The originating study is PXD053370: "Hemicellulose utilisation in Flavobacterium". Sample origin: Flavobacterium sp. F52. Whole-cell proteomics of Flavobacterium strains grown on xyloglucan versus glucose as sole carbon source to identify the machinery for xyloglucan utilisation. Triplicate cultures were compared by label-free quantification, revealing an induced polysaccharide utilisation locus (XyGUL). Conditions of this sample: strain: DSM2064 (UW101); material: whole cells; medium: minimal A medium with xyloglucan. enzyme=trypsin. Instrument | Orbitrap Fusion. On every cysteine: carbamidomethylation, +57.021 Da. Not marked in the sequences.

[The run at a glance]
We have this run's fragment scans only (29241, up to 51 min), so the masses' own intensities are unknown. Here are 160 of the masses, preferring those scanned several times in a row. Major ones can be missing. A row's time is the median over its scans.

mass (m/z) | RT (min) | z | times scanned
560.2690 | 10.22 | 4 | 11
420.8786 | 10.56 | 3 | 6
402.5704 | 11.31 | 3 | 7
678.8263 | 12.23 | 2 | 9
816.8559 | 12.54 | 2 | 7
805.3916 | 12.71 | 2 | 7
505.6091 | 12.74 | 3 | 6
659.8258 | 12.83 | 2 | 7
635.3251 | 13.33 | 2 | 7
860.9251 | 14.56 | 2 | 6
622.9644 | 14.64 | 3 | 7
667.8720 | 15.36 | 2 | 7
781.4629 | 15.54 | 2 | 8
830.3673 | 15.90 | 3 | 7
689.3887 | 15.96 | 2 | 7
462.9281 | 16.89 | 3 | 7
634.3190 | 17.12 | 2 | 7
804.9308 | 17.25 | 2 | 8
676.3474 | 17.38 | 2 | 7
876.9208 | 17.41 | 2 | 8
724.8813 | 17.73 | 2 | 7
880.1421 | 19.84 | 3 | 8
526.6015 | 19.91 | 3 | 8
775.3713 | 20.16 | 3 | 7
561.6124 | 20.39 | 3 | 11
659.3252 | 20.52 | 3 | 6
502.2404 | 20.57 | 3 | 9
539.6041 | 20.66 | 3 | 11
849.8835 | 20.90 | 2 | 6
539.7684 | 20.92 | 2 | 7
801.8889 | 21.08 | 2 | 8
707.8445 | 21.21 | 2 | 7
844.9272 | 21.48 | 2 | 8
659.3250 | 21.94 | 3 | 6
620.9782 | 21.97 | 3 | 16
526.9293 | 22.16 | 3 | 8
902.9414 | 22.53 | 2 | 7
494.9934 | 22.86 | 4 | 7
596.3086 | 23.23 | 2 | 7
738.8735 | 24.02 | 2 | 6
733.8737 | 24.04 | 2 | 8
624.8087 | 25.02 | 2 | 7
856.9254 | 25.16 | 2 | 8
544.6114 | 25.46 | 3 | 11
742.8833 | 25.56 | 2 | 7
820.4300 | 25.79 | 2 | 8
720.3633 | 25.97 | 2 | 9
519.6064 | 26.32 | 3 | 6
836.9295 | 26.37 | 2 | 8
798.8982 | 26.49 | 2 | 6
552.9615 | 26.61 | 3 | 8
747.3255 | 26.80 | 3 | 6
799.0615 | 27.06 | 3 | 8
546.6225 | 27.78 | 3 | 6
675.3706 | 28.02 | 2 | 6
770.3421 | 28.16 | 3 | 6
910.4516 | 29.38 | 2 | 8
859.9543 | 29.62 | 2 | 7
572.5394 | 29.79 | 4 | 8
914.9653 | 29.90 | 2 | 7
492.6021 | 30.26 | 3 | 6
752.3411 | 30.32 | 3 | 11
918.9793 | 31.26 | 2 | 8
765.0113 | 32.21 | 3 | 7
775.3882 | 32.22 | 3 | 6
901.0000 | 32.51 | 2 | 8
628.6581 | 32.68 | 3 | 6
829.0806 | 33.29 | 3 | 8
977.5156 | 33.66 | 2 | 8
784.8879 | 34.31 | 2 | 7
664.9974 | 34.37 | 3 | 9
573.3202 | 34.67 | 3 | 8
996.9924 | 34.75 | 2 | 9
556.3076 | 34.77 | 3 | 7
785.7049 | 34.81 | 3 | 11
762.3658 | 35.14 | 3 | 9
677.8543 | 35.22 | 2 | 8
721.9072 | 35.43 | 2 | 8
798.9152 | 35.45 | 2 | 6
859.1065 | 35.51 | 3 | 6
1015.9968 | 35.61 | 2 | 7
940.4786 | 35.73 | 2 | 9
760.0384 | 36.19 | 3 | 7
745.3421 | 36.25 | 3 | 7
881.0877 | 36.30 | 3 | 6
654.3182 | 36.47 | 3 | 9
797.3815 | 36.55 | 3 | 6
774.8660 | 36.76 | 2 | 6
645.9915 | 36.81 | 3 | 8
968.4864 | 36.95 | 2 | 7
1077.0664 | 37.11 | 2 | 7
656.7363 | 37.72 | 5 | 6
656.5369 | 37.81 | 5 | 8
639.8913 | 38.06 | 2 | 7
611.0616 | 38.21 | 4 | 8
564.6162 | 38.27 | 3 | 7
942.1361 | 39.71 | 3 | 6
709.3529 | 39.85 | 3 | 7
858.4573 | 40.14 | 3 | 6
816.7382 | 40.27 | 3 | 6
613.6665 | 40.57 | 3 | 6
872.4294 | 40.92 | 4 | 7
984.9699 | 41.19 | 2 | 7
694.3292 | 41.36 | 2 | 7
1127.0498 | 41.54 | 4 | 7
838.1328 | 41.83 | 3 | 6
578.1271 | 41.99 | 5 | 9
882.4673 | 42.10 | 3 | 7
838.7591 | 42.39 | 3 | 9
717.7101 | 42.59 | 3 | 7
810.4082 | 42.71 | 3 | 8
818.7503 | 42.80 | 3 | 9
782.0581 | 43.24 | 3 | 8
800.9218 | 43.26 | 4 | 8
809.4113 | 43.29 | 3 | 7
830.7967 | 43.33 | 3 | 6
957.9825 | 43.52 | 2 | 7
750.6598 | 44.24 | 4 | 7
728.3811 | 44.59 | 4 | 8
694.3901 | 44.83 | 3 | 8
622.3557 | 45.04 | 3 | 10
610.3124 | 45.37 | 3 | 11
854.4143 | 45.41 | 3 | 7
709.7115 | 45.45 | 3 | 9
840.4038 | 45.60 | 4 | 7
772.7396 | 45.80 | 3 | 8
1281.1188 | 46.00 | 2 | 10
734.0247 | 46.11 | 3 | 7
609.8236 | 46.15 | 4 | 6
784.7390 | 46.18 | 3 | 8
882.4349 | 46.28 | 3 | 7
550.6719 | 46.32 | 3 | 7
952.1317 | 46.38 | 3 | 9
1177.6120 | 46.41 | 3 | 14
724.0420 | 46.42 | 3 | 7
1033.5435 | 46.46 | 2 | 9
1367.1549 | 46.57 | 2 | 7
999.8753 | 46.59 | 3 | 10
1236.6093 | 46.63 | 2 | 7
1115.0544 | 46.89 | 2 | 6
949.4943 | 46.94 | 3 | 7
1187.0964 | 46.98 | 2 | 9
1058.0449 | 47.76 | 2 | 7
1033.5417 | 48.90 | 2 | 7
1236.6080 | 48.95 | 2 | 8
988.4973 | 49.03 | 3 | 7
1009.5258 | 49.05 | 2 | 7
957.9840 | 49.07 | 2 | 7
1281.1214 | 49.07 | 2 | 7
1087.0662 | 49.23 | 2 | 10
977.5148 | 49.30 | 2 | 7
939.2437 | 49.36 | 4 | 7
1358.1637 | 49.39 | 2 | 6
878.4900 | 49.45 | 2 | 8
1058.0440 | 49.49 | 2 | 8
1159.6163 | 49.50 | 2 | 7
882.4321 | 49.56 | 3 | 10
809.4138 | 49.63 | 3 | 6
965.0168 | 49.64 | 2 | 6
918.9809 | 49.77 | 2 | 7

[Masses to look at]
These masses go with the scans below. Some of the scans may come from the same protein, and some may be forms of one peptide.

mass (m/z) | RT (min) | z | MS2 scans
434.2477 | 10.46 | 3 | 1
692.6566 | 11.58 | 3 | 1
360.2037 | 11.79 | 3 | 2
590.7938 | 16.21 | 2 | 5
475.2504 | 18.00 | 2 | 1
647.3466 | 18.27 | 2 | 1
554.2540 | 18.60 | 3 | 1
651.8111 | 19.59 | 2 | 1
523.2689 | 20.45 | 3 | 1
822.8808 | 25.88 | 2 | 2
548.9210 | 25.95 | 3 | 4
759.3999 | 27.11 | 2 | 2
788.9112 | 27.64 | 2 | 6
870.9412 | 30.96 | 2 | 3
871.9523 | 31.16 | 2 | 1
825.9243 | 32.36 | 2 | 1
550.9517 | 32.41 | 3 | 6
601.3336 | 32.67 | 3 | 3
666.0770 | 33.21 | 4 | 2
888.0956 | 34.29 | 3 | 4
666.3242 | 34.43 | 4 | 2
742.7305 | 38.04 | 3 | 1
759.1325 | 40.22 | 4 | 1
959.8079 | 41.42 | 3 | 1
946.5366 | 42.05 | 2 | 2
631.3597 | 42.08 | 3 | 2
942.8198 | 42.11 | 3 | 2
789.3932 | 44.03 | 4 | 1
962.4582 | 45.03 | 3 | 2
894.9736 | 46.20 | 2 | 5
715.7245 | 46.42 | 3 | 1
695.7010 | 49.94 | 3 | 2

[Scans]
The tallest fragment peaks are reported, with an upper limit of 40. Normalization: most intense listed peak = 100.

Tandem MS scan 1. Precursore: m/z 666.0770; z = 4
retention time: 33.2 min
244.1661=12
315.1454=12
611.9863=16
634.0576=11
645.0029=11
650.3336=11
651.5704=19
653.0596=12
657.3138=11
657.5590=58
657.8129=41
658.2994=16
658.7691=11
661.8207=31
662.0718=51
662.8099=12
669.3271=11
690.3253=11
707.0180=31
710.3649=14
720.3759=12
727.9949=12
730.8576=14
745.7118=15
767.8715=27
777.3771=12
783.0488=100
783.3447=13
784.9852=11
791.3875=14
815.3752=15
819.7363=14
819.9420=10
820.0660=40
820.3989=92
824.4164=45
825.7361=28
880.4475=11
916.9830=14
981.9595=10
Assigned peaks: 244.1661 [y2], 710.3649 [y13++], 767.8715 [y14++], 824.4164 [y15++], 916.9830 [y17++], 707.0180 [y20+++], 783.0488 [y22+++], 825.7361 [y23+++], 315.1454 [b2], 661.8207 [p-NH3++++], 662.0718 [p-NH3++++ 13C]
Leading candidate: WQDLNGDGKIDGNDRDFLGTSLPK (very likely, 90%)

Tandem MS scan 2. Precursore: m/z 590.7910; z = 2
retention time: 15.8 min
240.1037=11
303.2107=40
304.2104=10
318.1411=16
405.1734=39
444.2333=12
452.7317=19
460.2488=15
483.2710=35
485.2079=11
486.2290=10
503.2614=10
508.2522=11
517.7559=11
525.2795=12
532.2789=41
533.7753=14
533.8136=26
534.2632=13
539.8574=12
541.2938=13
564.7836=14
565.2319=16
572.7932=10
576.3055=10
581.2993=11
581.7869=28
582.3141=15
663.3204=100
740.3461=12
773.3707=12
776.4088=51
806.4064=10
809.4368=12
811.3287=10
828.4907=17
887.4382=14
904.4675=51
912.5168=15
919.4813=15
Assigned peaks: 303.2107 [y2], 532.2789 [y4], 663.3204 [y5], 776.4088 [y6], 904.4675 [y7], 452.7317 [y7++], 405.1734 [b3], 887.4382 [y7-NH3], 508.2522 [y8-H2O++], 581.7869 [p-H2O++]
Leading candidate: FEQLMNDKR (near certain, 99%)

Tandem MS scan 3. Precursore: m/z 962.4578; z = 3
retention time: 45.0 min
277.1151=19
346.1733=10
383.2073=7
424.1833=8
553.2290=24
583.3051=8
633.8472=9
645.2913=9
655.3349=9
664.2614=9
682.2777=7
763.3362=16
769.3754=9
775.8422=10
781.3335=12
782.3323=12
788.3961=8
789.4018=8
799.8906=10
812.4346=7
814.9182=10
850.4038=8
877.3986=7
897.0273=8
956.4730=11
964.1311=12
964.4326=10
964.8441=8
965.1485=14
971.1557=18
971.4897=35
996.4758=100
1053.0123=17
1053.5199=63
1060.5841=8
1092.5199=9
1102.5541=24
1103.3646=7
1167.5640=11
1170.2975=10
Assigned peaks: 769.3754 [y12++], 996.4758 [y16++], 1053.0123 [y17++], 1102.5541 [y18++], 277.1151 [b2], 424.1833 [b3], 553.2290 [b4], 682.2777 [b5], 781.3335 [b6], 346.1733 [y5-H2O++], 664.2614 [b5-H2O], 763.3362 [b6-H2O], 956.4730 [p-H2O+++], 782.3323 [b6 13C]
Leading candidate: EFFEEVIPEDINQMVENLNEYRK (very likely, 90%)
Protein: precorrin-2 dehydrogenase (NU08_1106, A0A444W390, Flavobacterium anhuiense)

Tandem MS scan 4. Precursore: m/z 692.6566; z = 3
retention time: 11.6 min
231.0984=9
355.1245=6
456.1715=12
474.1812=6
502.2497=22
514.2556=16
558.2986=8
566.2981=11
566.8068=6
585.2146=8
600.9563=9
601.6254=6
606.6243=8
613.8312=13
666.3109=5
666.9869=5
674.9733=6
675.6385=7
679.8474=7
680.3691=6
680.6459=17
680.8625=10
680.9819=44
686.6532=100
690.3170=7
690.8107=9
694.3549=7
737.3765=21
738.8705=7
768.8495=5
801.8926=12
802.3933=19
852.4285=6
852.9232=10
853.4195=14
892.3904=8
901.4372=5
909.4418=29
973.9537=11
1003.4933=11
Assigned peaks: 1003.4933 [y8], 502.2497 [y8++], 566.2981 [y9++], 737.3765 [y12++], 801.8926 [y13++], 852.4285 [y14++], 909.4418 [y15++], 973.9537 [y16++], 474.1812 [b4], 613.8312 [y10-H2O++], 355.1245 [b3-H2O], 456.1715 [b4-H2O], 585.2146 [b5-H2O], 690.8107 [b12-H2O++], 892.3904 [b15-H2O++], 231.0984 [a2], 686.6532 [p-H2O+++], 802.3933 [y13++ 13C], 852.9232 [y14++ 13C], 853.4195 [y14++ 13C2]
Leading candidate: EENTEDNIKPEVHEHQK (very likely, 90%)

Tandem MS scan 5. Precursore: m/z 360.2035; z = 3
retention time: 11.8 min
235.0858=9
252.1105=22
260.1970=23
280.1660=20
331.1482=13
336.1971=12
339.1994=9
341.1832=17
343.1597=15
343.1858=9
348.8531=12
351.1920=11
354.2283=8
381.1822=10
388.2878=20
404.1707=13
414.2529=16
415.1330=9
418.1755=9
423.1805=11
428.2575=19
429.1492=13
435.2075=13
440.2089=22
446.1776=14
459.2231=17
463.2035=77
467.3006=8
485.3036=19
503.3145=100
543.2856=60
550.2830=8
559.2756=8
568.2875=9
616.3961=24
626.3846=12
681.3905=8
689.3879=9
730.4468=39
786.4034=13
Assigned peaks: 260.1970 [y2], 388.2878 [y3], 503.3145 [y4], 616.3961 [y5], 730.4468 [y6], 414.2529 [y7++], 252.1105 [b2], 463.2035 [b4], 485.3036 [y4-H2O], 235.0858 [b2-NH3], 331.1482 [b3-H2O], 446.1776 [b4-NH3], 435.2075 [a4], 343.1597 [int. NID], 681.3905 [int. PNIDKL]
Leading candidate: NHPNIDKLK (near certain, 99%)
Protein: DUF3108 domain containing protein (NU08_1717, A0A444W0M7, Flavobacterium anhuiense)

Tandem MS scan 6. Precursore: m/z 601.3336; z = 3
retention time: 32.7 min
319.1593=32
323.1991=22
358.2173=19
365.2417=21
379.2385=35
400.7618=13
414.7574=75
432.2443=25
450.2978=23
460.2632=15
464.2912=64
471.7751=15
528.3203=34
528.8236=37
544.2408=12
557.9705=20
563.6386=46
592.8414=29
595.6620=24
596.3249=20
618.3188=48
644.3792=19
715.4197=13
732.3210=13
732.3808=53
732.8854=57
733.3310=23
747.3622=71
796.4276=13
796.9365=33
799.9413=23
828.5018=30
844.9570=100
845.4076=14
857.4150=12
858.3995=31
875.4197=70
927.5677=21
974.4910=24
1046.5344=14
Assigned peaks: 319.1593 [y3], 432.2443 [y4], 618.3188 [y5], 747.3622 [y6], 875.4197 [y7], 974.4910 [y8], 732.3808 [y13++], 796.4276 [y14++], 844.9570 [y15++], 563.6386 [y15+++], 644.3792 [b6], 379.2385 [b7++], 828.5018 [b8], 414.7574 [b8++], 927.5677 [b9], 464.2912 [b9++], 528.3203 [b10++], 592.8414 [b11++], 799.9413 [b14++], 857.4150 [y7-H2O], 858.3995 [y7-NH3], 595.6620 [p-NH3+++], 460.2632 [int. PKPH], 544.2408 [int. EWLD], 528.8236 [b10++ 13C], 732.8854 [y13++ 13C]
Leading candidate: LPKPHALAVQEWLDGK (near certain, 99%)
Protein: RNA polymerase Rpb6 (BB050_04289, A0A1G5GU61, Flavobacterium anhuiense)

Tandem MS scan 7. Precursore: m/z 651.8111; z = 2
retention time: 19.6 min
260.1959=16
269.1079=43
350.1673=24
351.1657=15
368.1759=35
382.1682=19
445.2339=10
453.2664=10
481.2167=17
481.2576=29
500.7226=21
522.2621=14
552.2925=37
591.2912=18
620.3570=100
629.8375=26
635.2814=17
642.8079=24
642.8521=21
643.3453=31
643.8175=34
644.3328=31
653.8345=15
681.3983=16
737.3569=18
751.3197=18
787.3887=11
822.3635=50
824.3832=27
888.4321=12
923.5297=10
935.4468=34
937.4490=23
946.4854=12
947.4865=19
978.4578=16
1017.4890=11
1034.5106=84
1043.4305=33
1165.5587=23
Assigned peaks: 260.1959 [y2], 591.2912 [y5], 751.3197 [y6], 822.3635 [y7], 935.4468 [y8], 1034.5106 [y9], 1165.5587 [y10], 269.1079 [b2], 368.1759 [b3], 481.2576 [b4], 552.2925 [b5], 1043.4305 [b9], 1017.4890 [y9-NH3], 350.1673 [b3-H2O], 453.2664 [a4], 642.8079 [p-H2O++]
Leading candidate: HMVIACTDDLK (near certain, 99%)
Protein: precorrin-2 dehydrogenase (NU08_1106, A0A444W390, Flavobacterium anhuiense)

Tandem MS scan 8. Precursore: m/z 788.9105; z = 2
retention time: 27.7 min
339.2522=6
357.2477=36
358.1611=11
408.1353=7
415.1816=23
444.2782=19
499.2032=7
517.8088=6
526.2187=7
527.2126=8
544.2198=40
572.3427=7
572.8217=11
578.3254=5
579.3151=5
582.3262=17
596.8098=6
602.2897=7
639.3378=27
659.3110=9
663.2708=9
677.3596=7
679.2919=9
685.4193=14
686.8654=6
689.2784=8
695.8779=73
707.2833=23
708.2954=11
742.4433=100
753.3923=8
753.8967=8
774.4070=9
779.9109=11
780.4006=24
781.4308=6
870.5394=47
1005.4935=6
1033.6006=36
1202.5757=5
Assigned peaks: 357.2477 [y3], 444.2782 [y4], 572.3427 [y5], 685.4193 [y6], 742.4433 [y7], 870.5394 [y8], 1033.6006 [y9], 639.3378 [y11++], 695.8779 [y12++], 753.3923 [y13++], 415.1816 [b4], 544.2198 [b5], 707.2833 [b6], 1005.4935 [b9], 659.3110 [b12++], 572.8217 [y10-H2O++], 686.8654 [y12-H2O++], 526.2187 [b5-H2O], 689.2784 [b6-H2O], 1202.5757 [b11-H2O], 679.2919 [a6], 779.9109 [p-H2O++], 780.4006 [p-NH3++], 358.1611 [int. LDE], 408.1353 [int. DEY], 753.8967 [y13++ 13C]
Leading candidate: ADLDEYKGLQSPLK (near certain, 99%)
Protein: DUF3108 domain containing protein (NU08_1717, A0A444W0M7, Flavobacterium anhuiense)

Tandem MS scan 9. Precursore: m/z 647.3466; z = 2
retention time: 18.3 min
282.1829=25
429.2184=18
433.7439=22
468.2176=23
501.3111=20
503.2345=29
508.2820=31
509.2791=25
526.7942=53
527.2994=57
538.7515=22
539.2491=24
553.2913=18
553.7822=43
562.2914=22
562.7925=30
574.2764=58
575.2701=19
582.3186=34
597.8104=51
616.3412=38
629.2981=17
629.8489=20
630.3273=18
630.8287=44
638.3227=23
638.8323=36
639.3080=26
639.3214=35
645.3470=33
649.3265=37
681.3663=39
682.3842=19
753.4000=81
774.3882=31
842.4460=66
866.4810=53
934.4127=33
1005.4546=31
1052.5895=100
Assigned peaks: 501.3111 [y5], 616.3412 [y6], 753.4000 [y7], 866.4810 [y8], 433.7439 [y8++], 562.2914 [y10++], 597.8104 [y11++], 553.2913 [y10-H2O++], 553.7822 [y10-NH3++], 638.8323 [p-NH3++], 562.7925 [y10++ 13C]
Leading candidate: VAQELHDGVLGR (near certain, 99%)
Protein: Histidine kinase (SAMN02927916_1083, A0ABY0LCW1, Flavobacterium anhuiense)

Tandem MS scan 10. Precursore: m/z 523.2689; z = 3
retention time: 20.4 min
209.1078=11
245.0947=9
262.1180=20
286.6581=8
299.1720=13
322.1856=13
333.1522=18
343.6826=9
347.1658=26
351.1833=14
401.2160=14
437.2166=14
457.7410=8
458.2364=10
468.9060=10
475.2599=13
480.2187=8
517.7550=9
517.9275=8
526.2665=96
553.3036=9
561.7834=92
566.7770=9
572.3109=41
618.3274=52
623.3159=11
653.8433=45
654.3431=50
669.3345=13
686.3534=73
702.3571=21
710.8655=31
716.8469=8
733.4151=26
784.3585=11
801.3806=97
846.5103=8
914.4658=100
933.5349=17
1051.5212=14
Assigned peaks: 347.1658 [y3], 475.2599 [y4], 572.3109 [y5], 286.6581 [y5++], 686.3534 [y6], 343.6826 [y6++], 801.3806 [y7], 914.4658 [y8], 457.7410 [y8++], 1051.5212 [y9], 526.2665 [y9++], 561.7834 [y10++], 618.3274 [y11++], 653.8433 [y12++], 710.8655 [y13++], 262.1180 [b2], 333.1522 [b3], 458.2364 [y4-NH3], 669.3345 [y6-NH3], 784.3585 [y7-NH3], 517.7550 [y9-NH3++], 702.3571 [y13-NH3++], 245.0947 [b2-NH3], 299.1720 [int. NAL], 322.1856 [int. LAH], 480.2187 [int. HLDN], 654.3431 [y12++ 13C]
Leading candidate: FNALAHLDNPKGDR (near certain, 99%)

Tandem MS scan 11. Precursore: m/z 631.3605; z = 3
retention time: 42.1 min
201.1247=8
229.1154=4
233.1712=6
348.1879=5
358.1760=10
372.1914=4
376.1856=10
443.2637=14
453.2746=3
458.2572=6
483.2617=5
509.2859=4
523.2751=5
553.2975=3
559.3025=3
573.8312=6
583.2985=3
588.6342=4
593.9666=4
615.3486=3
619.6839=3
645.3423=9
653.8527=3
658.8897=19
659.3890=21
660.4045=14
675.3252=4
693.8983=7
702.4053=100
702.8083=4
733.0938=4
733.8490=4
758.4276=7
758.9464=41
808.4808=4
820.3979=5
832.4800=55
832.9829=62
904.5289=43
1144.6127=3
Assigned peaks: 660.4045 [y6], 904.5289 [y8], 573.8312 [y10++], 658.8897 [y12++], 702.4053 [y13++], 758.9464 [y14++], 832.4800 [y15++], 229.1154 [b2], 376.1856 [b3], 645.3423 [b12++], 693.8983 [y13-NH3++], 358.1760 [b3-H2O], 201.1247 [a2], 348.1879 [a3], 659.3890 [y12++ 13C], 832.9829 [y15++ 13C]
Leading candidate: EVFISGLNKPFGMLVLK (near certain, 99%)
Protein: Membrane bound L-sorbosone dehydrogenase (BB050_02094, A0AAC9D086, Flavobacterium anhuiense)

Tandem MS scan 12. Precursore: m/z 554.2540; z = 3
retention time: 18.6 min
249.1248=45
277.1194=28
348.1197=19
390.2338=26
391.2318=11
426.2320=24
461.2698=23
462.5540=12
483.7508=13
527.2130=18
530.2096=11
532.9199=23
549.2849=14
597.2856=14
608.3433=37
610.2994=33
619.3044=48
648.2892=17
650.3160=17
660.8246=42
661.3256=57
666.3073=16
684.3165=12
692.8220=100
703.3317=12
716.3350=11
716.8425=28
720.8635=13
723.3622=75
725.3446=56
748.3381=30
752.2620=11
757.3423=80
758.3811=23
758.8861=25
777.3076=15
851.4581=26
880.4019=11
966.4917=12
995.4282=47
Assigned peaks: 390.2338 [y4], 461.2698 [y5], 608.3433 [y6], 723.3622 [y7], 851.4581 [y8], 426.2320 [y8++], 966.4917 [y9], 483.7508 [y9++], 619.3044 [y12++], 692.8220 [y13++], 757.3423 [y14++], 277.1194 [b2], 527.2130 [b9++], 610.2994 [y12-H2O++], 660.8246 [y13-CH4SO++], 684.3165 [y13-NH3++], 725.3446 [y14-CH4SO++], 748.3381 [y14-H2O++], 249.1248 [a2], 532.9199 [p-CH4SO+++], 348.1197 [int. M[+15.9949]EA], 661.3256 [y13-CH4SO++ 13C]
Leading candidate: FEM[+15.9949]EAADKDFAATAK (near certain, 99%)

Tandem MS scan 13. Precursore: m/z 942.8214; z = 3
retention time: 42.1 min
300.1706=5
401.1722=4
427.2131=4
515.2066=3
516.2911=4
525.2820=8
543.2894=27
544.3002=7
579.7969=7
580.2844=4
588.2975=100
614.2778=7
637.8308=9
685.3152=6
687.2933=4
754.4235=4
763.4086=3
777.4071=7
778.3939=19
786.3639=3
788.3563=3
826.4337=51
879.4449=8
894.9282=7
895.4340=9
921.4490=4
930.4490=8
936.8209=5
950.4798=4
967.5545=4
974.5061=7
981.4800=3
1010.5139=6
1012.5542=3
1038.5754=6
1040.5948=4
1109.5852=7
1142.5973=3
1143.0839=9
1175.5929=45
Assigned peaks: 778.3939 [y6], 879.4449 [y7], 950.4798 [y8], 1175.5929 [y10], 588.2975 [y10++], 637.8308 [y11++], 894.9282 [y16++], 930.4490 [y17++], 300.1706 [b2], 543.2894 [b5], 967.5545 [b9], 921.4490 [y17-H2O++], 525.2820 [b5-H2O], 936.8209 [p-H2O+++], 515.2066 [int. PSSEN], 614.2778 [int. PSSENV], 895.4340 [y16++ 13C]
Leading candidate: LWGSVPLLTAPSSENVPQATPEEIYK (very likely, 90%)

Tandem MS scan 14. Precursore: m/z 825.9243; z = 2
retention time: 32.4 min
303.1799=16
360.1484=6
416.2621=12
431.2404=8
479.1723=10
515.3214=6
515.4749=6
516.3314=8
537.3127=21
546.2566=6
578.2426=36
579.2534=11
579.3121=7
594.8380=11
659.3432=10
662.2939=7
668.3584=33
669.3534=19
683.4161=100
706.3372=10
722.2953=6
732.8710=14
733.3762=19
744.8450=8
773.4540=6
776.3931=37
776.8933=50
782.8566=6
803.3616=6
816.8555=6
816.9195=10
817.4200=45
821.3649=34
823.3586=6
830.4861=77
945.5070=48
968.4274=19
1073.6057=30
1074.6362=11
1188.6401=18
Assigned peaks: 303.1799 [y2], 416.2621 [y3], 515.3214 [y4], 683.4161 [y6], 830.4861 [y7], 945.5070 [y8], 1073.6057 [y9], 537.3127 [y9++], 1188.6401 [y10], 668.3584 [y11++], 732.8710 [y12++], 776.3931 [y13++], 578.2426 [b5], 706.3372 [b6], 821.3649 [b7], 968.4274 [b8], 659.3432 [y11-H2O++], 803.3616 [b7-H2O], 816.9195 [p-H2O++], 817.4200 [p-NH3++], 479.1723 [int. SEFD], 733.3762 [y12++ 13C], 776.8933 [y13++ 13C]
Leading candidate: VSEFDKDFPAVIQR (near certain, 99%)
Protein: Dihydrolipoyl dehydrogenase (NU08_0434, A0A444W545, Flavobacterium anhuiense)

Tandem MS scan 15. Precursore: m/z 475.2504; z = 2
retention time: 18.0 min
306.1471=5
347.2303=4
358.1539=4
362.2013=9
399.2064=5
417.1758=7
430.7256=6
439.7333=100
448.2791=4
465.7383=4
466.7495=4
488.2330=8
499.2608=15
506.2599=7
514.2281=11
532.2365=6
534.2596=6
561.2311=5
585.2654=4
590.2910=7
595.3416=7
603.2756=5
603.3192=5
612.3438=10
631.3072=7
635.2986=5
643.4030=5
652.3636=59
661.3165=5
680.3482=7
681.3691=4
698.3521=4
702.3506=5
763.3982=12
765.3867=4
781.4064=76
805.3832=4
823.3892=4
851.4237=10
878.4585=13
Assigned peaks: 347.2303 [y3], 448.2791 [y4], 595.3416 [y5], 652.3636 [y6], 781.4064 [y7], 878.4585 [y8], 439.7333 [y8++], 603.2756 [b6], 702.3506 [b7], 763.3982 [y7-H2O], 430.7256 [y8-H2O++], 585.2654 [b6-H2O], 532.2365 [int. PEGFT], 631.3072 [int. PEGFTV]
Leading candidate: APEGFTVTK (near certain, 99%)
Protein: Membrane bound L-sorbosone dehydrogenase (BB050_02094, A0AAC9D086, Flavobacterium anhuiense)

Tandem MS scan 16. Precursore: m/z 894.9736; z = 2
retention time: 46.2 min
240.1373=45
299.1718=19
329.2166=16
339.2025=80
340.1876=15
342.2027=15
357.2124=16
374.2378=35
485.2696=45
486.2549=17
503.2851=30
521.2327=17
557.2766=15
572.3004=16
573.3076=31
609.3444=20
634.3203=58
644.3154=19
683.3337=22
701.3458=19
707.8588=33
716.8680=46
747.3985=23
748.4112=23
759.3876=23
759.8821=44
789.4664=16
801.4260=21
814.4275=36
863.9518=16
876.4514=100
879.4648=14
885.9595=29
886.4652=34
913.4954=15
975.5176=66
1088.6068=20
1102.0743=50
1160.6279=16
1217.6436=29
Assigned peaks: 374.2378 [y3], 503.2851 [y4], 634.3203 [y5], 747.3985 [y6], 876.4514 [y7], 975.5176 [y8], 1088.6068 [y9], 1217.6436 [y10], 716.8680 [y12++], 357.2124 [b4], 485.2696 [b5], 572.3004 [b6], 701.3458 [b7], 814.4275 [b8], 913.4954 [b9], 486.2549 [y4-NH3], 707.8588 [y12-H2O++], 240.1373 [b3-H2O], 339.2025 [b4-H2O], 683.3337 [b7-H2O], 329.2166 [a4], 885.9595 [p-H2O++], 886.4652 [p-NH3++], 342.2027 [int. ELV]
Leading candidate: GISVQSELVEIMENIK (near certain, 99%)

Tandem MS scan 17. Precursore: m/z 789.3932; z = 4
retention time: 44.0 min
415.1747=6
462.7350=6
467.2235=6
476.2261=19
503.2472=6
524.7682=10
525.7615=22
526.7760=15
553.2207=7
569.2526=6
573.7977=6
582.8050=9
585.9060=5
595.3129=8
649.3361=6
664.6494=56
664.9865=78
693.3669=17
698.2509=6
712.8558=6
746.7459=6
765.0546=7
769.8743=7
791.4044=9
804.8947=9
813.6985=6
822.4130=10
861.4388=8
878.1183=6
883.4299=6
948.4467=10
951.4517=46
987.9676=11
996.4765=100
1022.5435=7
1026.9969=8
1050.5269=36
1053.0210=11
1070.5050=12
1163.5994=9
Compared with scan 3, this peptide measures about 269.19 Da heavier. The peaks in common include scan 3's y16++ and y17++. Moved by the same mass: that scan's b3 to 693.3669 (b5 here), b4 to 822.4130 (b6 here), b5 to 951.4517 (b7 here), b6 to 1050.5269 (b8 here).
Assigned peaks: 595.3129 [y4], 582.8050 [y9++], 883.4299 [y14++], 996.4765 [y16++], 664.6494 [y16+++], 1053.0210 [y17++], 693.3669 [b5], 822.4130 [b6], 951.4517 [b7], 476.2261 [b7++], 1050.5269 [b8], 525.7615 [b8++], 1163.5994 [b9], 987.9676 [y16-NH3++], 467.2235 [b7-H2O++], 573.7977 [b9-NH3++], 569.2526 [int. PEDIN], 664.9865 [y16+++ 13C]
Leading candidate: LREFFEEVIPEDINQMVENLNEYRK (very likely, 90%)
Protein: precorrin-2 dehydrogenase (NU08_1106, A0A444W390, Flavobacterium anhuiense)

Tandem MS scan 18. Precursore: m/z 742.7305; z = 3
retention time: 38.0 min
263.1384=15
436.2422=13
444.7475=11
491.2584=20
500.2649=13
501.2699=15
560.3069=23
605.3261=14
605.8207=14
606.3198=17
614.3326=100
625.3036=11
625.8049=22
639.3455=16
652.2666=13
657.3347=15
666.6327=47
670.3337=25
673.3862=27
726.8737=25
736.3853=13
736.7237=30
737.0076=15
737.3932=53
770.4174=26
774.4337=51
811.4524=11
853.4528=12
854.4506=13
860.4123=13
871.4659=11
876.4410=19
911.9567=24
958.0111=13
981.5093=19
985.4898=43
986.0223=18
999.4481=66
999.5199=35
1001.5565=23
Assigned peaks: 560.3069 [y5], 673.3862 [y6], 774.4337 [y7], 1001.5565 [y9], 614.3326 [y11++], 657.3347 [b6], 770.4174 [b7], 871.4659 [b8], 999.5199 [b9], 500.2649 [b9++], 670.3337 [b12++], 726.8737 [b13++], 605.3261 [y11-H2O++], 605.8207 [y11-NH3++], 853.4528 [b8-H2O], 981.5093 [b9-H2O], 491.2584 [b9-H2O++], 736.7237 [p-H2O+++], 606.3198 [y11-NH3++ 13C], 854.4506 [b8-H2O 13C]
Leading candidate: YGIHSVLTQPENLTLDAINK (very likely, 90%)
Protein: DUF58 domain-containing protein (BB050_00415, A0AAC9CWY2, Flavobacterium anhuiense)

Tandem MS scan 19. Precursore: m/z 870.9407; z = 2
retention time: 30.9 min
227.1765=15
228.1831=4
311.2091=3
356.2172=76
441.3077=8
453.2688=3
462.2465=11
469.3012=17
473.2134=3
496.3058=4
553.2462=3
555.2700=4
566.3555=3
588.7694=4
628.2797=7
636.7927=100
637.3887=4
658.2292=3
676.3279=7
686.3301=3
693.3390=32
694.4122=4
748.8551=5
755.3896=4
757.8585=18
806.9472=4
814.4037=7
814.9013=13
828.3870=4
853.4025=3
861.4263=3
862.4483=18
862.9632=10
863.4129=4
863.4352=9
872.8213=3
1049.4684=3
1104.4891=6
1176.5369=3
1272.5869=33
Assigned peaks: 462.2465 [y3], 1104.4891 [y9], 1272.5869 [y11], 636.7927 [y11++], 693.3390 [y12++], 757.8585 [y13++], 814.4037 [y14++], 227.1765 [b2], 356.2172 [b3], 469.3012 [b4], 566.3555 [b5], 637.3887 [b6], 694.4122 [b7], 628.2797 [y11-NH3++], 748.8551 [y13-H2O++], 441.3077 [a4], 453.2688 [int. LELP], 814.9013 [y14++ 13C]
Leading candidate: ILELPAGGYNNHWTR (near certain, 99%)
Protein: Membrane bound L-sorbosone dehydrogenase (BB050_02094, A0AAC9D086, Flavobacterium anhuiense)

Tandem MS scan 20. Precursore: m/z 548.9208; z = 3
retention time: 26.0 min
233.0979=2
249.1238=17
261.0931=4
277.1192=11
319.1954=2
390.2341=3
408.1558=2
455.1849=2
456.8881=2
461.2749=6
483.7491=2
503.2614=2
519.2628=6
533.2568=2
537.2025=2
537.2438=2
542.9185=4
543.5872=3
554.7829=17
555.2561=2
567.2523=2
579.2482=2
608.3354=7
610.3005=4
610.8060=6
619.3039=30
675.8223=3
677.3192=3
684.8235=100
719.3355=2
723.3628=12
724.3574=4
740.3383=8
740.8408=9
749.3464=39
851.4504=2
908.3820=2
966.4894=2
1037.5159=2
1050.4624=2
Compared with scan 12, the neutral mass is about 16.00 Da lighter. Recurring here: that scan's y4, y5, y6, y7, y8, y9, y9++ and y12++. Shifted by that mass, divided by the ion's charge: that scan's y13++ to 684.8235, y14++ to 749.3464.
Assigned peaks: 319.1954 [y3], 390.2341 [y4], 461.2749 [y5], 608.3354 [y6], 723.3628 [y7], 851.4504 [y8], 966.4894 [y9], 483.7491 [y9++], 1037.5159 [y10], 519.2628 [y10++], 554.7829 [y11++], 619.3039 [y12++], 684.8235 [y13++], 456.8881 [y13+++], 749.3464 [y14++], 277.1192 [b2], 408.1558 [b3], 537.2025 [b4], 610.3005 [y12-H2O++], 675.8223 [y13-H2O++], 740.3383 [y14-H2O++], 740.8408 [y14-NH3++], 249.1238 [a2], 542.9185 [p-H2O+++], 610.8060 [y12-H2O++ 13C]
Leading candidate: FEMEAADKDFAATAK (near certain, 99%)

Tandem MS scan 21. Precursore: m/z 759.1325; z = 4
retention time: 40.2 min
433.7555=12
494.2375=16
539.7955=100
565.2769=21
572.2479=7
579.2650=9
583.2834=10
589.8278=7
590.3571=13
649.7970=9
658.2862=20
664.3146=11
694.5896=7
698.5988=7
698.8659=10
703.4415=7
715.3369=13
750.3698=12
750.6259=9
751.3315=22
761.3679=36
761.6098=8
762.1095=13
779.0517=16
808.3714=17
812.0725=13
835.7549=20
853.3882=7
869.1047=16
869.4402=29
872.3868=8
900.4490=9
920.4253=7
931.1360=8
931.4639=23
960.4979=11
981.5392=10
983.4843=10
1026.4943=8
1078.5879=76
Assigned peaks: 590.3571 [y5], 703.4415 [y6], 433.7555 [y7++], 981.5392 [y8], 1078.5879 [y9], 539.7955 [y9++], 869.1047 [y23+++], 931.1360 [y24+++], 698.5988 [y24++++], 872.3868 [b15++], 583.2834 [b5-H2O], 920.4253 [b16-NH3++], 869.4402 [y23+++ 13C], 931.4639 [y24+++ 13C]
Leading candidate: ELWTAVNERDELGDDLVPDYITSVKR (very likely, 90%)
Protein: Membrane bound L-sorbosone dehydrogenase (BB050_02094, A0AAC9D086, Flavobacterium anhuiense)

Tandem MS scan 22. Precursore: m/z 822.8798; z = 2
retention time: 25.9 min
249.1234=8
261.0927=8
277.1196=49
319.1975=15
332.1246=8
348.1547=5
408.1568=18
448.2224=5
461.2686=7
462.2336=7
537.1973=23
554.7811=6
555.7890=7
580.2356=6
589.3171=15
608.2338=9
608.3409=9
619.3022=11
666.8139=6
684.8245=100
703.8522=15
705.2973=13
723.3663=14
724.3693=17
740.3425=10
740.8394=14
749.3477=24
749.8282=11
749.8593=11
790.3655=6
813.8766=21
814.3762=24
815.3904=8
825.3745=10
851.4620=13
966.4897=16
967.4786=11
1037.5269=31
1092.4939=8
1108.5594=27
Same neutral mass as scan 20, at another charge and at about the same time. The peaks in common include that scan's y7, y8, y9, y10, y11++, y12++, y13++ and y14++.
Assigned peaks: 319.1975 [y3], 461.2686 [y5], 608.3409 [y6], 723.3663 [y7], 851.4620 [y8], 966.4897 [y9], 1037.5269 [y10], 1108.5594 [y11], 554.7811 [y11++], 619.3022 [y12++], 684.8245 [y13++], 749.3477 [y14++], 277.1196 [b2], 408.1568 [b3], 537.1973 [b4], 608.2338 [b5], 749.8282 [b14++], 740.3425 [y14-H2O++], 740.8394 [y14-NH3++], 705.2973 [b13-H2O++], 249.1234 [a2], 813.8766 [p-H2O++], 814.3762 [p-NH3++], 332.1246 [int. MEA], 462.2336 [int. KDFA]
Leading candidate: FEMEAADKDFAATAK (near certain, 99%)

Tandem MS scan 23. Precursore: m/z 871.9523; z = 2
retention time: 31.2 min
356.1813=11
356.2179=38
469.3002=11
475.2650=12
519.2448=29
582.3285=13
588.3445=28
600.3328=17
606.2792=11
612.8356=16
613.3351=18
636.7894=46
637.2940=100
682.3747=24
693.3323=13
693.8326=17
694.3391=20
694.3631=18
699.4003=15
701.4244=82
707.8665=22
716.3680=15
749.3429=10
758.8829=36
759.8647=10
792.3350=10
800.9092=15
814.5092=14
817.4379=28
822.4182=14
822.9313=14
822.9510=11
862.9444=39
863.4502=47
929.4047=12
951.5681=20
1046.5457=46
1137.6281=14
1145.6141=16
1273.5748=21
Assigned peaks: 475.2650 [y5], 588.3445 [y6], 701.4244 [y7], 814.5092 [y8], 951.5681 [y9], 1137.6281 [y11], 612.8356 [y12++], 694.3631 [y13++], 758.8829 [y14++], 356.1813 [b3], 519.2448 [b4], 606.2792 [b5], 792.3350 [b7], 929.4047 [b8], 800.9092 [y15-NH3++], 862.9444 [p-H2O++], 863.4502 [p-NH3++], 613.3351 [y12++ 13C]
Leading candidate: [+26.0157]-VTEYSADHIIIATGAR (likely, 65%)
Protein: Dihydrolipoyl dehydrogenase (NU08_0434, A0A444W545, Flavobacterium anhuiense), if the peptide is right

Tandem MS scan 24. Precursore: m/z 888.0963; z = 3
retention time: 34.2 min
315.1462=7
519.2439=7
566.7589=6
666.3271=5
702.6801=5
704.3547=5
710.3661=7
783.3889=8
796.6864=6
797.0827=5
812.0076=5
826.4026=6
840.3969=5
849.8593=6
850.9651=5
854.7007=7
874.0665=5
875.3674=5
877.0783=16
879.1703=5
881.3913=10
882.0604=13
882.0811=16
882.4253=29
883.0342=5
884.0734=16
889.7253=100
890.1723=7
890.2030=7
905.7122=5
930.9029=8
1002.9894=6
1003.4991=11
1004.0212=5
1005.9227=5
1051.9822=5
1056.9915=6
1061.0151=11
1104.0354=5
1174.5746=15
Assigned peaks: 710.3661 [y13++], 1002.9894 [y19++], 1174.5746 [y22++], 783.3889 [y22+++], 315.1462 [b2], 1051.9822 [y20-NH3++], 882.0811 [p-H2O+++], 882.4253 [p-NH3+++], 1003.4991 [y19++ 13C]
Leading candidate: WQDLN[+0.9840]GDGKIDGNDRDFLGTSLPK (toss-up, 40%)

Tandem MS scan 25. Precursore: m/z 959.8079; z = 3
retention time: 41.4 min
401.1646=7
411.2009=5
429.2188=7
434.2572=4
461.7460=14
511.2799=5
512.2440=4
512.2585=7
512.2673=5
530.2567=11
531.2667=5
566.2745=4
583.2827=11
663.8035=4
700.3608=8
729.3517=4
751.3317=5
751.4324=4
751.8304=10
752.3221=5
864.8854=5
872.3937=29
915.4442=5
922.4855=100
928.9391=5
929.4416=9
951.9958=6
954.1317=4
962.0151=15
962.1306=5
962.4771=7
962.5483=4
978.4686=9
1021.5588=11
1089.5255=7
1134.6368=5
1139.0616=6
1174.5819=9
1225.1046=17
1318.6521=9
Compared with scan 21, this peptide measures about 156.10 Da lighter. Shared peaks include scan 21's b15++. Shifted by that mass, divided by the ion's charge: scan 21's y5 to 434.2572 (y4 here), y9 to 922.4855 (y8 here), y9++ to 461.7460 (y8++ here).
Assigned peaks: 434.2572 [y4], 922.4855 [y8], 461.7460 [y8++], 1021.5588 [y9], 511.2799 [y9++], 1134.6368 [y10], 1089.5255 [y19++], 1139.0616 [y20++], 1174.5819 [y21++], 1225.1046 [y22++], 530.2567 [b4], 700.3608 [b6], 872.3937 [b15++], 928.9391 [b16++], 978.4686 [b17++], 411.2009 [b3-H2O], 512.2440 [b4-H2O], 583.2827 [b5-H2O], 663.8035 [b11-NH3++], 954.1317 [p-NH3+++], 401.1646 [int. LGDD], 929.4416 [b16++ 13C]
Leading candidate: ELWTAVNERDELGDDLVPDYITSVK (very likely, 90%)
Protein: Membrane bound L-sorbosone dehydrogenase (BB050_02094, A0AAC9D086, Flavobacterium anhuiense)

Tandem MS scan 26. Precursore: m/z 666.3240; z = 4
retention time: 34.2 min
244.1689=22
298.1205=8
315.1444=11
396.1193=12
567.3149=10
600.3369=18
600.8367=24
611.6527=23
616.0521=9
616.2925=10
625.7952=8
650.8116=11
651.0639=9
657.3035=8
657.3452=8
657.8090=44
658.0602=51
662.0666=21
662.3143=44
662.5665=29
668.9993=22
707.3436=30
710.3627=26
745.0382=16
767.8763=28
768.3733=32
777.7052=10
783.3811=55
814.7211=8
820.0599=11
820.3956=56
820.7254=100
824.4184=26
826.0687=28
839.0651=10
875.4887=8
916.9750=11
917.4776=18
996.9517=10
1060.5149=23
Relative to scan 1, this peptide measures about 0.99 Da heavier. Recurring here: scan 1's b2, y13++, y14++, y15++ and y17++. Shifted by that mass, divided by the ion's charge: that scan's y20+++ to 707.3436, y22+++ to 783.3811, y23+++ to 826.0687.
Assigned peaks: 567.3149 [y10++], 710.3627 [y13++], 767.8763 [y14++], 824.4184 [y15++], 916.9750 [y17++], 611.6527 [y17+++], 668.9993 [y19+++], 1060.5149 [y20++], 707.3436 [y20+++], 745.0382 [y21+++], 783.3811 [y22+++], 826.0687 [y23+++], 315.1444 [b2], 298.1205 [b2-NH3], 662.0666 [p-NH3++++], 662.3143 [p-NH3++++ 13C], 662.5665 [p-NH3++++ 13C2], 768.3733 [y14++ 13C], 917.4776 [y17++ 13C]
Leading candidate: WQDLN[+0.9840]GDGKIDGNDRDFLGTSLPK (likely, 80%)

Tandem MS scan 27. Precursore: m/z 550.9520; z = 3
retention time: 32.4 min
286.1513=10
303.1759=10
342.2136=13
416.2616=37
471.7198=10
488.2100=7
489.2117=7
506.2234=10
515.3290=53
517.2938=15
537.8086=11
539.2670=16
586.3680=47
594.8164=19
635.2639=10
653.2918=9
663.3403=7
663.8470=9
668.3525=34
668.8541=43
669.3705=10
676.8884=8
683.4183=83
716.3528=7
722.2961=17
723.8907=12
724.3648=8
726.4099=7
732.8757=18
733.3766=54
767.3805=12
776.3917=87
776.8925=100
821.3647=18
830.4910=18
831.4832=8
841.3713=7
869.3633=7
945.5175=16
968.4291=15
Same neutral mass as scan 14, at another charge and at about the same time. The peaks in common include that scan's y3, y4, y6, y7, y8, y11++, y12++ and y13++.
Assigned peaks: 303.1759 [y2], 416.2616 [y3], 515.3290 [y4], 586.3680 [y5], 683.4183 [y6], 342.2136 [y6++], 830.4910 [y7], 945.5175 [y8], 594.8164 [y10++], 668.3525 [y11++], 732.8757 [y12++], 776.3917 [y13++], 821.3647 [b7], 968.4291 [b8], 286.1513 [y2-NH3], 724.3648 [y12-NH3++], 767.3805 [y13-H2O++], 506.2234 [int. FDKD], 668.8541 [y11++ 13C], 776.8925 [y13++ 13C]
Leading candidate: VSEFDKDFPAVIQR (near certain, 99%)
Protein: Dihydrolipoyl dehydrogenase (NU08_0434, A0A444W545, Flavobacterium anhuiense)

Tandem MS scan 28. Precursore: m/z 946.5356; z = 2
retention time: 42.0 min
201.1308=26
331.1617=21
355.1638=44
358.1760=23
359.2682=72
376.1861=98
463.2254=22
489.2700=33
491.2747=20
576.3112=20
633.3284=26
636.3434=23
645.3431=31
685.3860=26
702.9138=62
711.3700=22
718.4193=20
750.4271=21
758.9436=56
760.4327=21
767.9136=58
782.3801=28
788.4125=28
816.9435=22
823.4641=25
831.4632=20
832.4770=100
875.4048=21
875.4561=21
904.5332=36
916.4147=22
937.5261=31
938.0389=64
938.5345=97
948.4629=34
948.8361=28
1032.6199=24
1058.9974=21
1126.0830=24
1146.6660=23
Same neutral mass as scan 11, in a different charge state and at about the same time. The peaks in common include scan 11's b3, b12++, y8, y14++ and y15++.
Assigned peaks: 359.2682 [y3], 904.5332 [y8], 1032.6199 [y9], 1146.6660 [y10], 758.9436 [y14++], 832.4770 [y15++], 376.1861 [b3], 489.2700 [b4], 576.3112 [b5], 633.3284 [b6], 645.3431 [b12++], 816.9435 [b15++], 750.4271 [y14-NH3++], 823.4641 [y15-H2O++], 358.1760 [b3-H2O], 636.3434 [b12-H2O++], 937.5261 [p-H2O++], 938.0389 [p-NH3++], 938.5345 [p-NH3++ 13C]
Leading candidate: EVFISGLNKPFGMLVLK (near certain, 99%)
Protein: Membrane bound L-sorbosone dehydrogenase (BB050_02094, A0AAC9D086, Flavobacterium anhuiense)

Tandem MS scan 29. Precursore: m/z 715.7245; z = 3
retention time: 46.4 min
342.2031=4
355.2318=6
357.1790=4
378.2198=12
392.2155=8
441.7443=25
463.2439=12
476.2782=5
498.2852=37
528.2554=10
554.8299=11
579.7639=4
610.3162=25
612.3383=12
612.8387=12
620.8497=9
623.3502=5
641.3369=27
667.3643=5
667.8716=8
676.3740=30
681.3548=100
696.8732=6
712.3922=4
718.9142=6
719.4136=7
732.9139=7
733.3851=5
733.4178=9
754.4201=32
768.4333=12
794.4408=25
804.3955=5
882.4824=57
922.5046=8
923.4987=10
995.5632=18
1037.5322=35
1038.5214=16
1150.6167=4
Assigned peaks: 392.2155 [y4], 463.2439 [y5], 610.3162 [y6], 681.3548 [y7], 794.4408 [y8], 922.5046 [y9], 1037.5322 [y10], 1150.6167 [y11], 528.2554 [b5], 641.3369 [b6], 754.4201 [b7], 882.4824 [b8], 441.7443 [b8++], 995.5632 [b9], 498.2852 [b9++], 554.8299 [b10++], 612.3383 [b11++], 676.3740 [b12++], 732.9139 [b13++], 768.4333 [b14++], 623.3502 [y12-H2O++], 667.3643 [b12-H2O++], 667.8716 [b12-NH3++], 342.2031 [int. LLD], 355.2318 [int. ILQ], 357.1790 [int. LDQ], 612.8387 [b11++ 13C], 733.4178 [b13++ 13C]
Leading candidate: IHGGYILQLLDQIAFASASK (near certain, 99%)
Protein: Thioesterase superfamily protein (NU08_3277, A0A444VVP3, Flavobacterium anhuiense)

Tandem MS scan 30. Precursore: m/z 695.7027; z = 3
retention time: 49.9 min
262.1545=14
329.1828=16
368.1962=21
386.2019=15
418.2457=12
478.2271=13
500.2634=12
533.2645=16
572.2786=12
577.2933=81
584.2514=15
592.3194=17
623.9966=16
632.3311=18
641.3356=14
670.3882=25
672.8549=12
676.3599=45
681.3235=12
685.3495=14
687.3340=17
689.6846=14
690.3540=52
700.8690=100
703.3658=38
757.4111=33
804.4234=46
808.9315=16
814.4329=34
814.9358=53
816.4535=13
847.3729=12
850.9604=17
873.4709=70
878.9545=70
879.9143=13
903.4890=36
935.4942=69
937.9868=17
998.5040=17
Assigned peaks: 533.2645 [y4], 632.3311 [y5], 703.3658 [y6], 816.4535 [y7], 873.4709 [y8], 700.8690 [y13++], 757.4111 [y14++], 814.4329 [y15++], 878.9545 [y16++], 935.4942 [y17++], 623.9966 [y17+++], 329.1828 [b3], 685.3495 [b6], 689.6846 [p-H2O+++], 814.9358 [y15++ 13C]
Leading candidate: TNIENIGLEEVGIAVDRDK (very likely, 90%)
Protein: Dihydrolipoyl dehydrogenase (NU08_0434, A0A444W545, Flavobacterium anhuiense)

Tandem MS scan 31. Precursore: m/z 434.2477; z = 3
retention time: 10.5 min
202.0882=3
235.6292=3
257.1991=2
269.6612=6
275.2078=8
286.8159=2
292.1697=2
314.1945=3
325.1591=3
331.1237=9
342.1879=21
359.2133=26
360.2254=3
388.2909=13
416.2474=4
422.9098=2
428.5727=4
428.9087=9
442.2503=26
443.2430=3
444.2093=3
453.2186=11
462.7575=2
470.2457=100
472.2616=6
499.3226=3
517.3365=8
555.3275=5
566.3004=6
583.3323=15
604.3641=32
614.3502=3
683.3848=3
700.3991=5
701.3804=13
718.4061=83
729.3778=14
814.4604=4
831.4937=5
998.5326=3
Assigned peaks: 275.2078 [y2], 388.2909 [y3], 517.3365 [y4], 604.3641 [y5], 718.4061 [y6], 831.4937 [y7], 416.2474 [y7++], 342.1879 [b3], 470.2457 [b4], 235.6292 [b4++], 583.3323 [b5], 292.1697 [b5++], 257.1991 [y2-H2O], 499.3226 [y4-H2O], 700.3991 [y6-H2O], 701.3804 [y6-NH3], 814.4604 [y7-NH3], 325.1591 [b3-NH3], 453.2186 [b4-NH3], 566.3004 [b5-NH3], 314.1945 [a3], 442.2503 [a4], 428.5727 [p-NH3+++], 331.1237 [int. NSE], 444.2093 [int. INSE]
Leading candidate: RANQINSEIKK (near certain, 99%)
Protein: RNA polymerase Rpb6 (BB050_04289, A0A1G5GU61, Flavobacterium anhuiense)

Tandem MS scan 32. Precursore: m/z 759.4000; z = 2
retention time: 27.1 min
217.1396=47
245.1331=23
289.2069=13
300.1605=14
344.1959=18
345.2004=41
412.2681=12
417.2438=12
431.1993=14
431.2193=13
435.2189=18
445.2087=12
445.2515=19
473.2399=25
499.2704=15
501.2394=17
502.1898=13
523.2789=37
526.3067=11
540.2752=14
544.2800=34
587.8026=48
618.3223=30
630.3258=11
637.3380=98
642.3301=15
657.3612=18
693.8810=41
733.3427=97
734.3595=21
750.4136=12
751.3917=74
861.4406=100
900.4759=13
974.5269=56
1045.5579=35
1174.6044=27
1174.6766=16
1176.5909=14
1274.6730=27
Assigned peaks: 417.2438 [y3], 618.3223 [y5], 733.3427 [y6], 861.4406 [y7], 431.2193 [y7++], 974.5269 [y8], 1045.5579 [y9], 523.2789 [y9++], 1174.6044 [y10], 587.8026 [y10++], 637.3380 [y11++], 693.8810 [y12++], 245.1331 [b2], 344.1959 [b3], 473.2399 [b4], 544.2800 [b5], 657.3612 [b6], 900.4759 [b8], 217.1396 [a2]
Leading candidate: MIVEALKDNSELR (near certain, 99%)

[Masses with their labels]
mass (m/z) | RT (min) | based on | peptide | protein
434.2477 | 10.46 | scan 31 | RANQINSEIKK | RNA polymerase Rpb6 (A0A1G5GU61)
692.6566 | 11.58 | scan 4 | EENTEDNIKPEVHEHQK | -
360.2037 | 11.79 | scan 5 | NHPNIDKLK | DUF3108 domain containing protein (A0A444W0M7)
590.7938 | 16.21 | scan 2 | FEQLMNDKR | -
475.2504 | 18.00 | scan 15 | APEGFTVTK | Membrane bound L-sorbosone dehydrogenase (A0AAC9D086)
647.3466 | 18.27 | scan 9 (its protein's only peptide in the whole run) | VAQELHDGVLGR | Histidine kinase (A0ABY0LCW1) (rests on one peptide)
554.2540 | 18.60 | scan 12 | FEM[+15.9949]EAADKDFAATAK | -
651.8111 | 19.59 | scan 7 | HMVIACTDDLK | precorrin-2 dehydrogenase (A0A444W390)
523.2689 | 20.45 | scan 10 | FNALAHLDNPKGDR | -
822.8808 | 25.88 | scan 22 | FEMEAADKDFAATAK | -
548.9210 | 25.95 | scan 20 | FEMEAADKDFAATAK | -
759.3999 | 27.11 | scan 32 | MIVEALKDNSELR | -
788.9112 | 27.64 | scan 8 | ADLDEYKGLQSPLK | DUF3108 domain containing protein (A0A444W0M7)
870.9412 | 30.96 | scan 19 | ILELPAGGYNNHWTR | Membrane bound L-sorbosone dehydrogenase (A0AAC9D086)
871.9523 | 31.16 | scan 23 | [+26.0157]-VTEYSADHIIIATGAR (uncertain) | Dihydrolipoyl dehydrogenase (A0A444W545), if the peptide is right
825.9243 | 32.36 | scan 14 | VSEFDKDFPAVIQR | Dihydrolipoyl dehydrogenase (A0A444W545)
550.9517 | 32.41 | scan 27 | VSEFDKDFPAVIQR | Dihydrolipoyl dehydrogenase (A0A444W545)
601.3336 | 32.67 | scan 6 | LPKPHALAVQEWLDGK | RNA polymerase Rpb6 (A0A1G5GU61)
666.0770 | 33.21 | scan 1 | WQDLNGDGKIDGNDRDFLGTSLPK | -
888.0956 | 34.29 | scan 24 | WQDLN[+0.9840]GDGKIDGNDRDFLGTSLPK (only a guess) | -
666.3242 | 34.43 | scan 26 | WQDLN[+0.9840]GDGKIDGNDRDFLGTSLPK (uncertain) | -
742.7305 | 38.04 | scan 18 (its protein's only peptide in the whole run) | YGIHSVLTQPENLTLDAINK | DUF58 domain-containing protein (A0AAC9CWY2) (rests on one peptide)
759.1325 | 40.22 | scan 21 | ELWTAVNERDELGDDLVPDYITSVKR | Membrane bound L-sorbosone dehydrogenase (A0AAC9D086)
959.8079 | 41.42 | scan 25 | ELWTAVNERDELGDDLVPDYITSVK | Membrane bound L-sorbosone dehydrogenase (A0AAC9D086)
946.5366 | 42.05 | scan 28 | EVFISGLNKPFGMLVLK | Membrane bound L-sorbosone dehydrogenase (A0AAC9D086)
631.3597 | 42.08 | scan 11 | EVFISGLNKPFGMLVLK | Membrane bound L-sorbosone dehydrogenase (A0AAC9D086)
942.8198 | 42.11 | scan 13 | LWGSVPLLTAPSSENVPQATPEEIYK | -
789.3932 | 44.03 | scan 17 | LREFFEEVIPEDINQMVENLNEYRK | precorrin-2 dehydrogenase (A0A444W390)
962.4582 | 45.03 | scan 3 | EFFEEVIPEDINQMVENLNEYRK | precorrin-2 dehydrogenase (A0A444W390)
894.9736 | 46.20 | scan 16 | GISVQSELVEIMENIK | -
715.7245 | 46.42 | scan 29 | IHGGYILQLLDQIAFASASK | Thioesterase superfamily protein (A0A444VVP3)
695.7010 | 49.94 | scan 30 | TNIENIGLEEVGIAVDRDK | Dihydrolipoyl dehydrogenase (A0A444W545)

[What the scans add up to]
- Scans 3, 7 and 17: 3 peptides of precorrin-2 dehydrogenase (NU08_1106, A0A444W390, Flavobacterium anhuiense). These scans cover residues 80-90 and 145-169 of its 193 residues.
- Scans 5 and 8: 2 peptides of DUF3108 domain containing protein (NU08_1717, A0A444W0M7, Flavobacterium anhuiense). These scans cover residues 150-158 and 240-253 of its 256 residues.
- Scans 6 and 31: 2 peptides of RNA polymerase Rpb6 (BB050_04289, A0A1G5GU61, Flavobacterium anhuiense). These scans cover residues 37-47 and 82-97 of its 105 residues.
- Scans 11, 15, 19, 21, 25 and 28: 5 peptides of Membrane bound L-sorbosone dehydrogenase (BB050_02094, A0AAC9D086, Flavobacterium anhuiense). These scans cover residues 74-82, 131-147, 177-191 and 257-282 of its 423 residues.
- Scans 14, 27 and 30: 2 peptides of Dihydrolipoyl dehydrogenase (NU08_0434, A0A444W545, Flavobacterium anhuiense). These scans cover residues 71-84 and 271-289 of its 462 residues. Scan 23 may belong here too.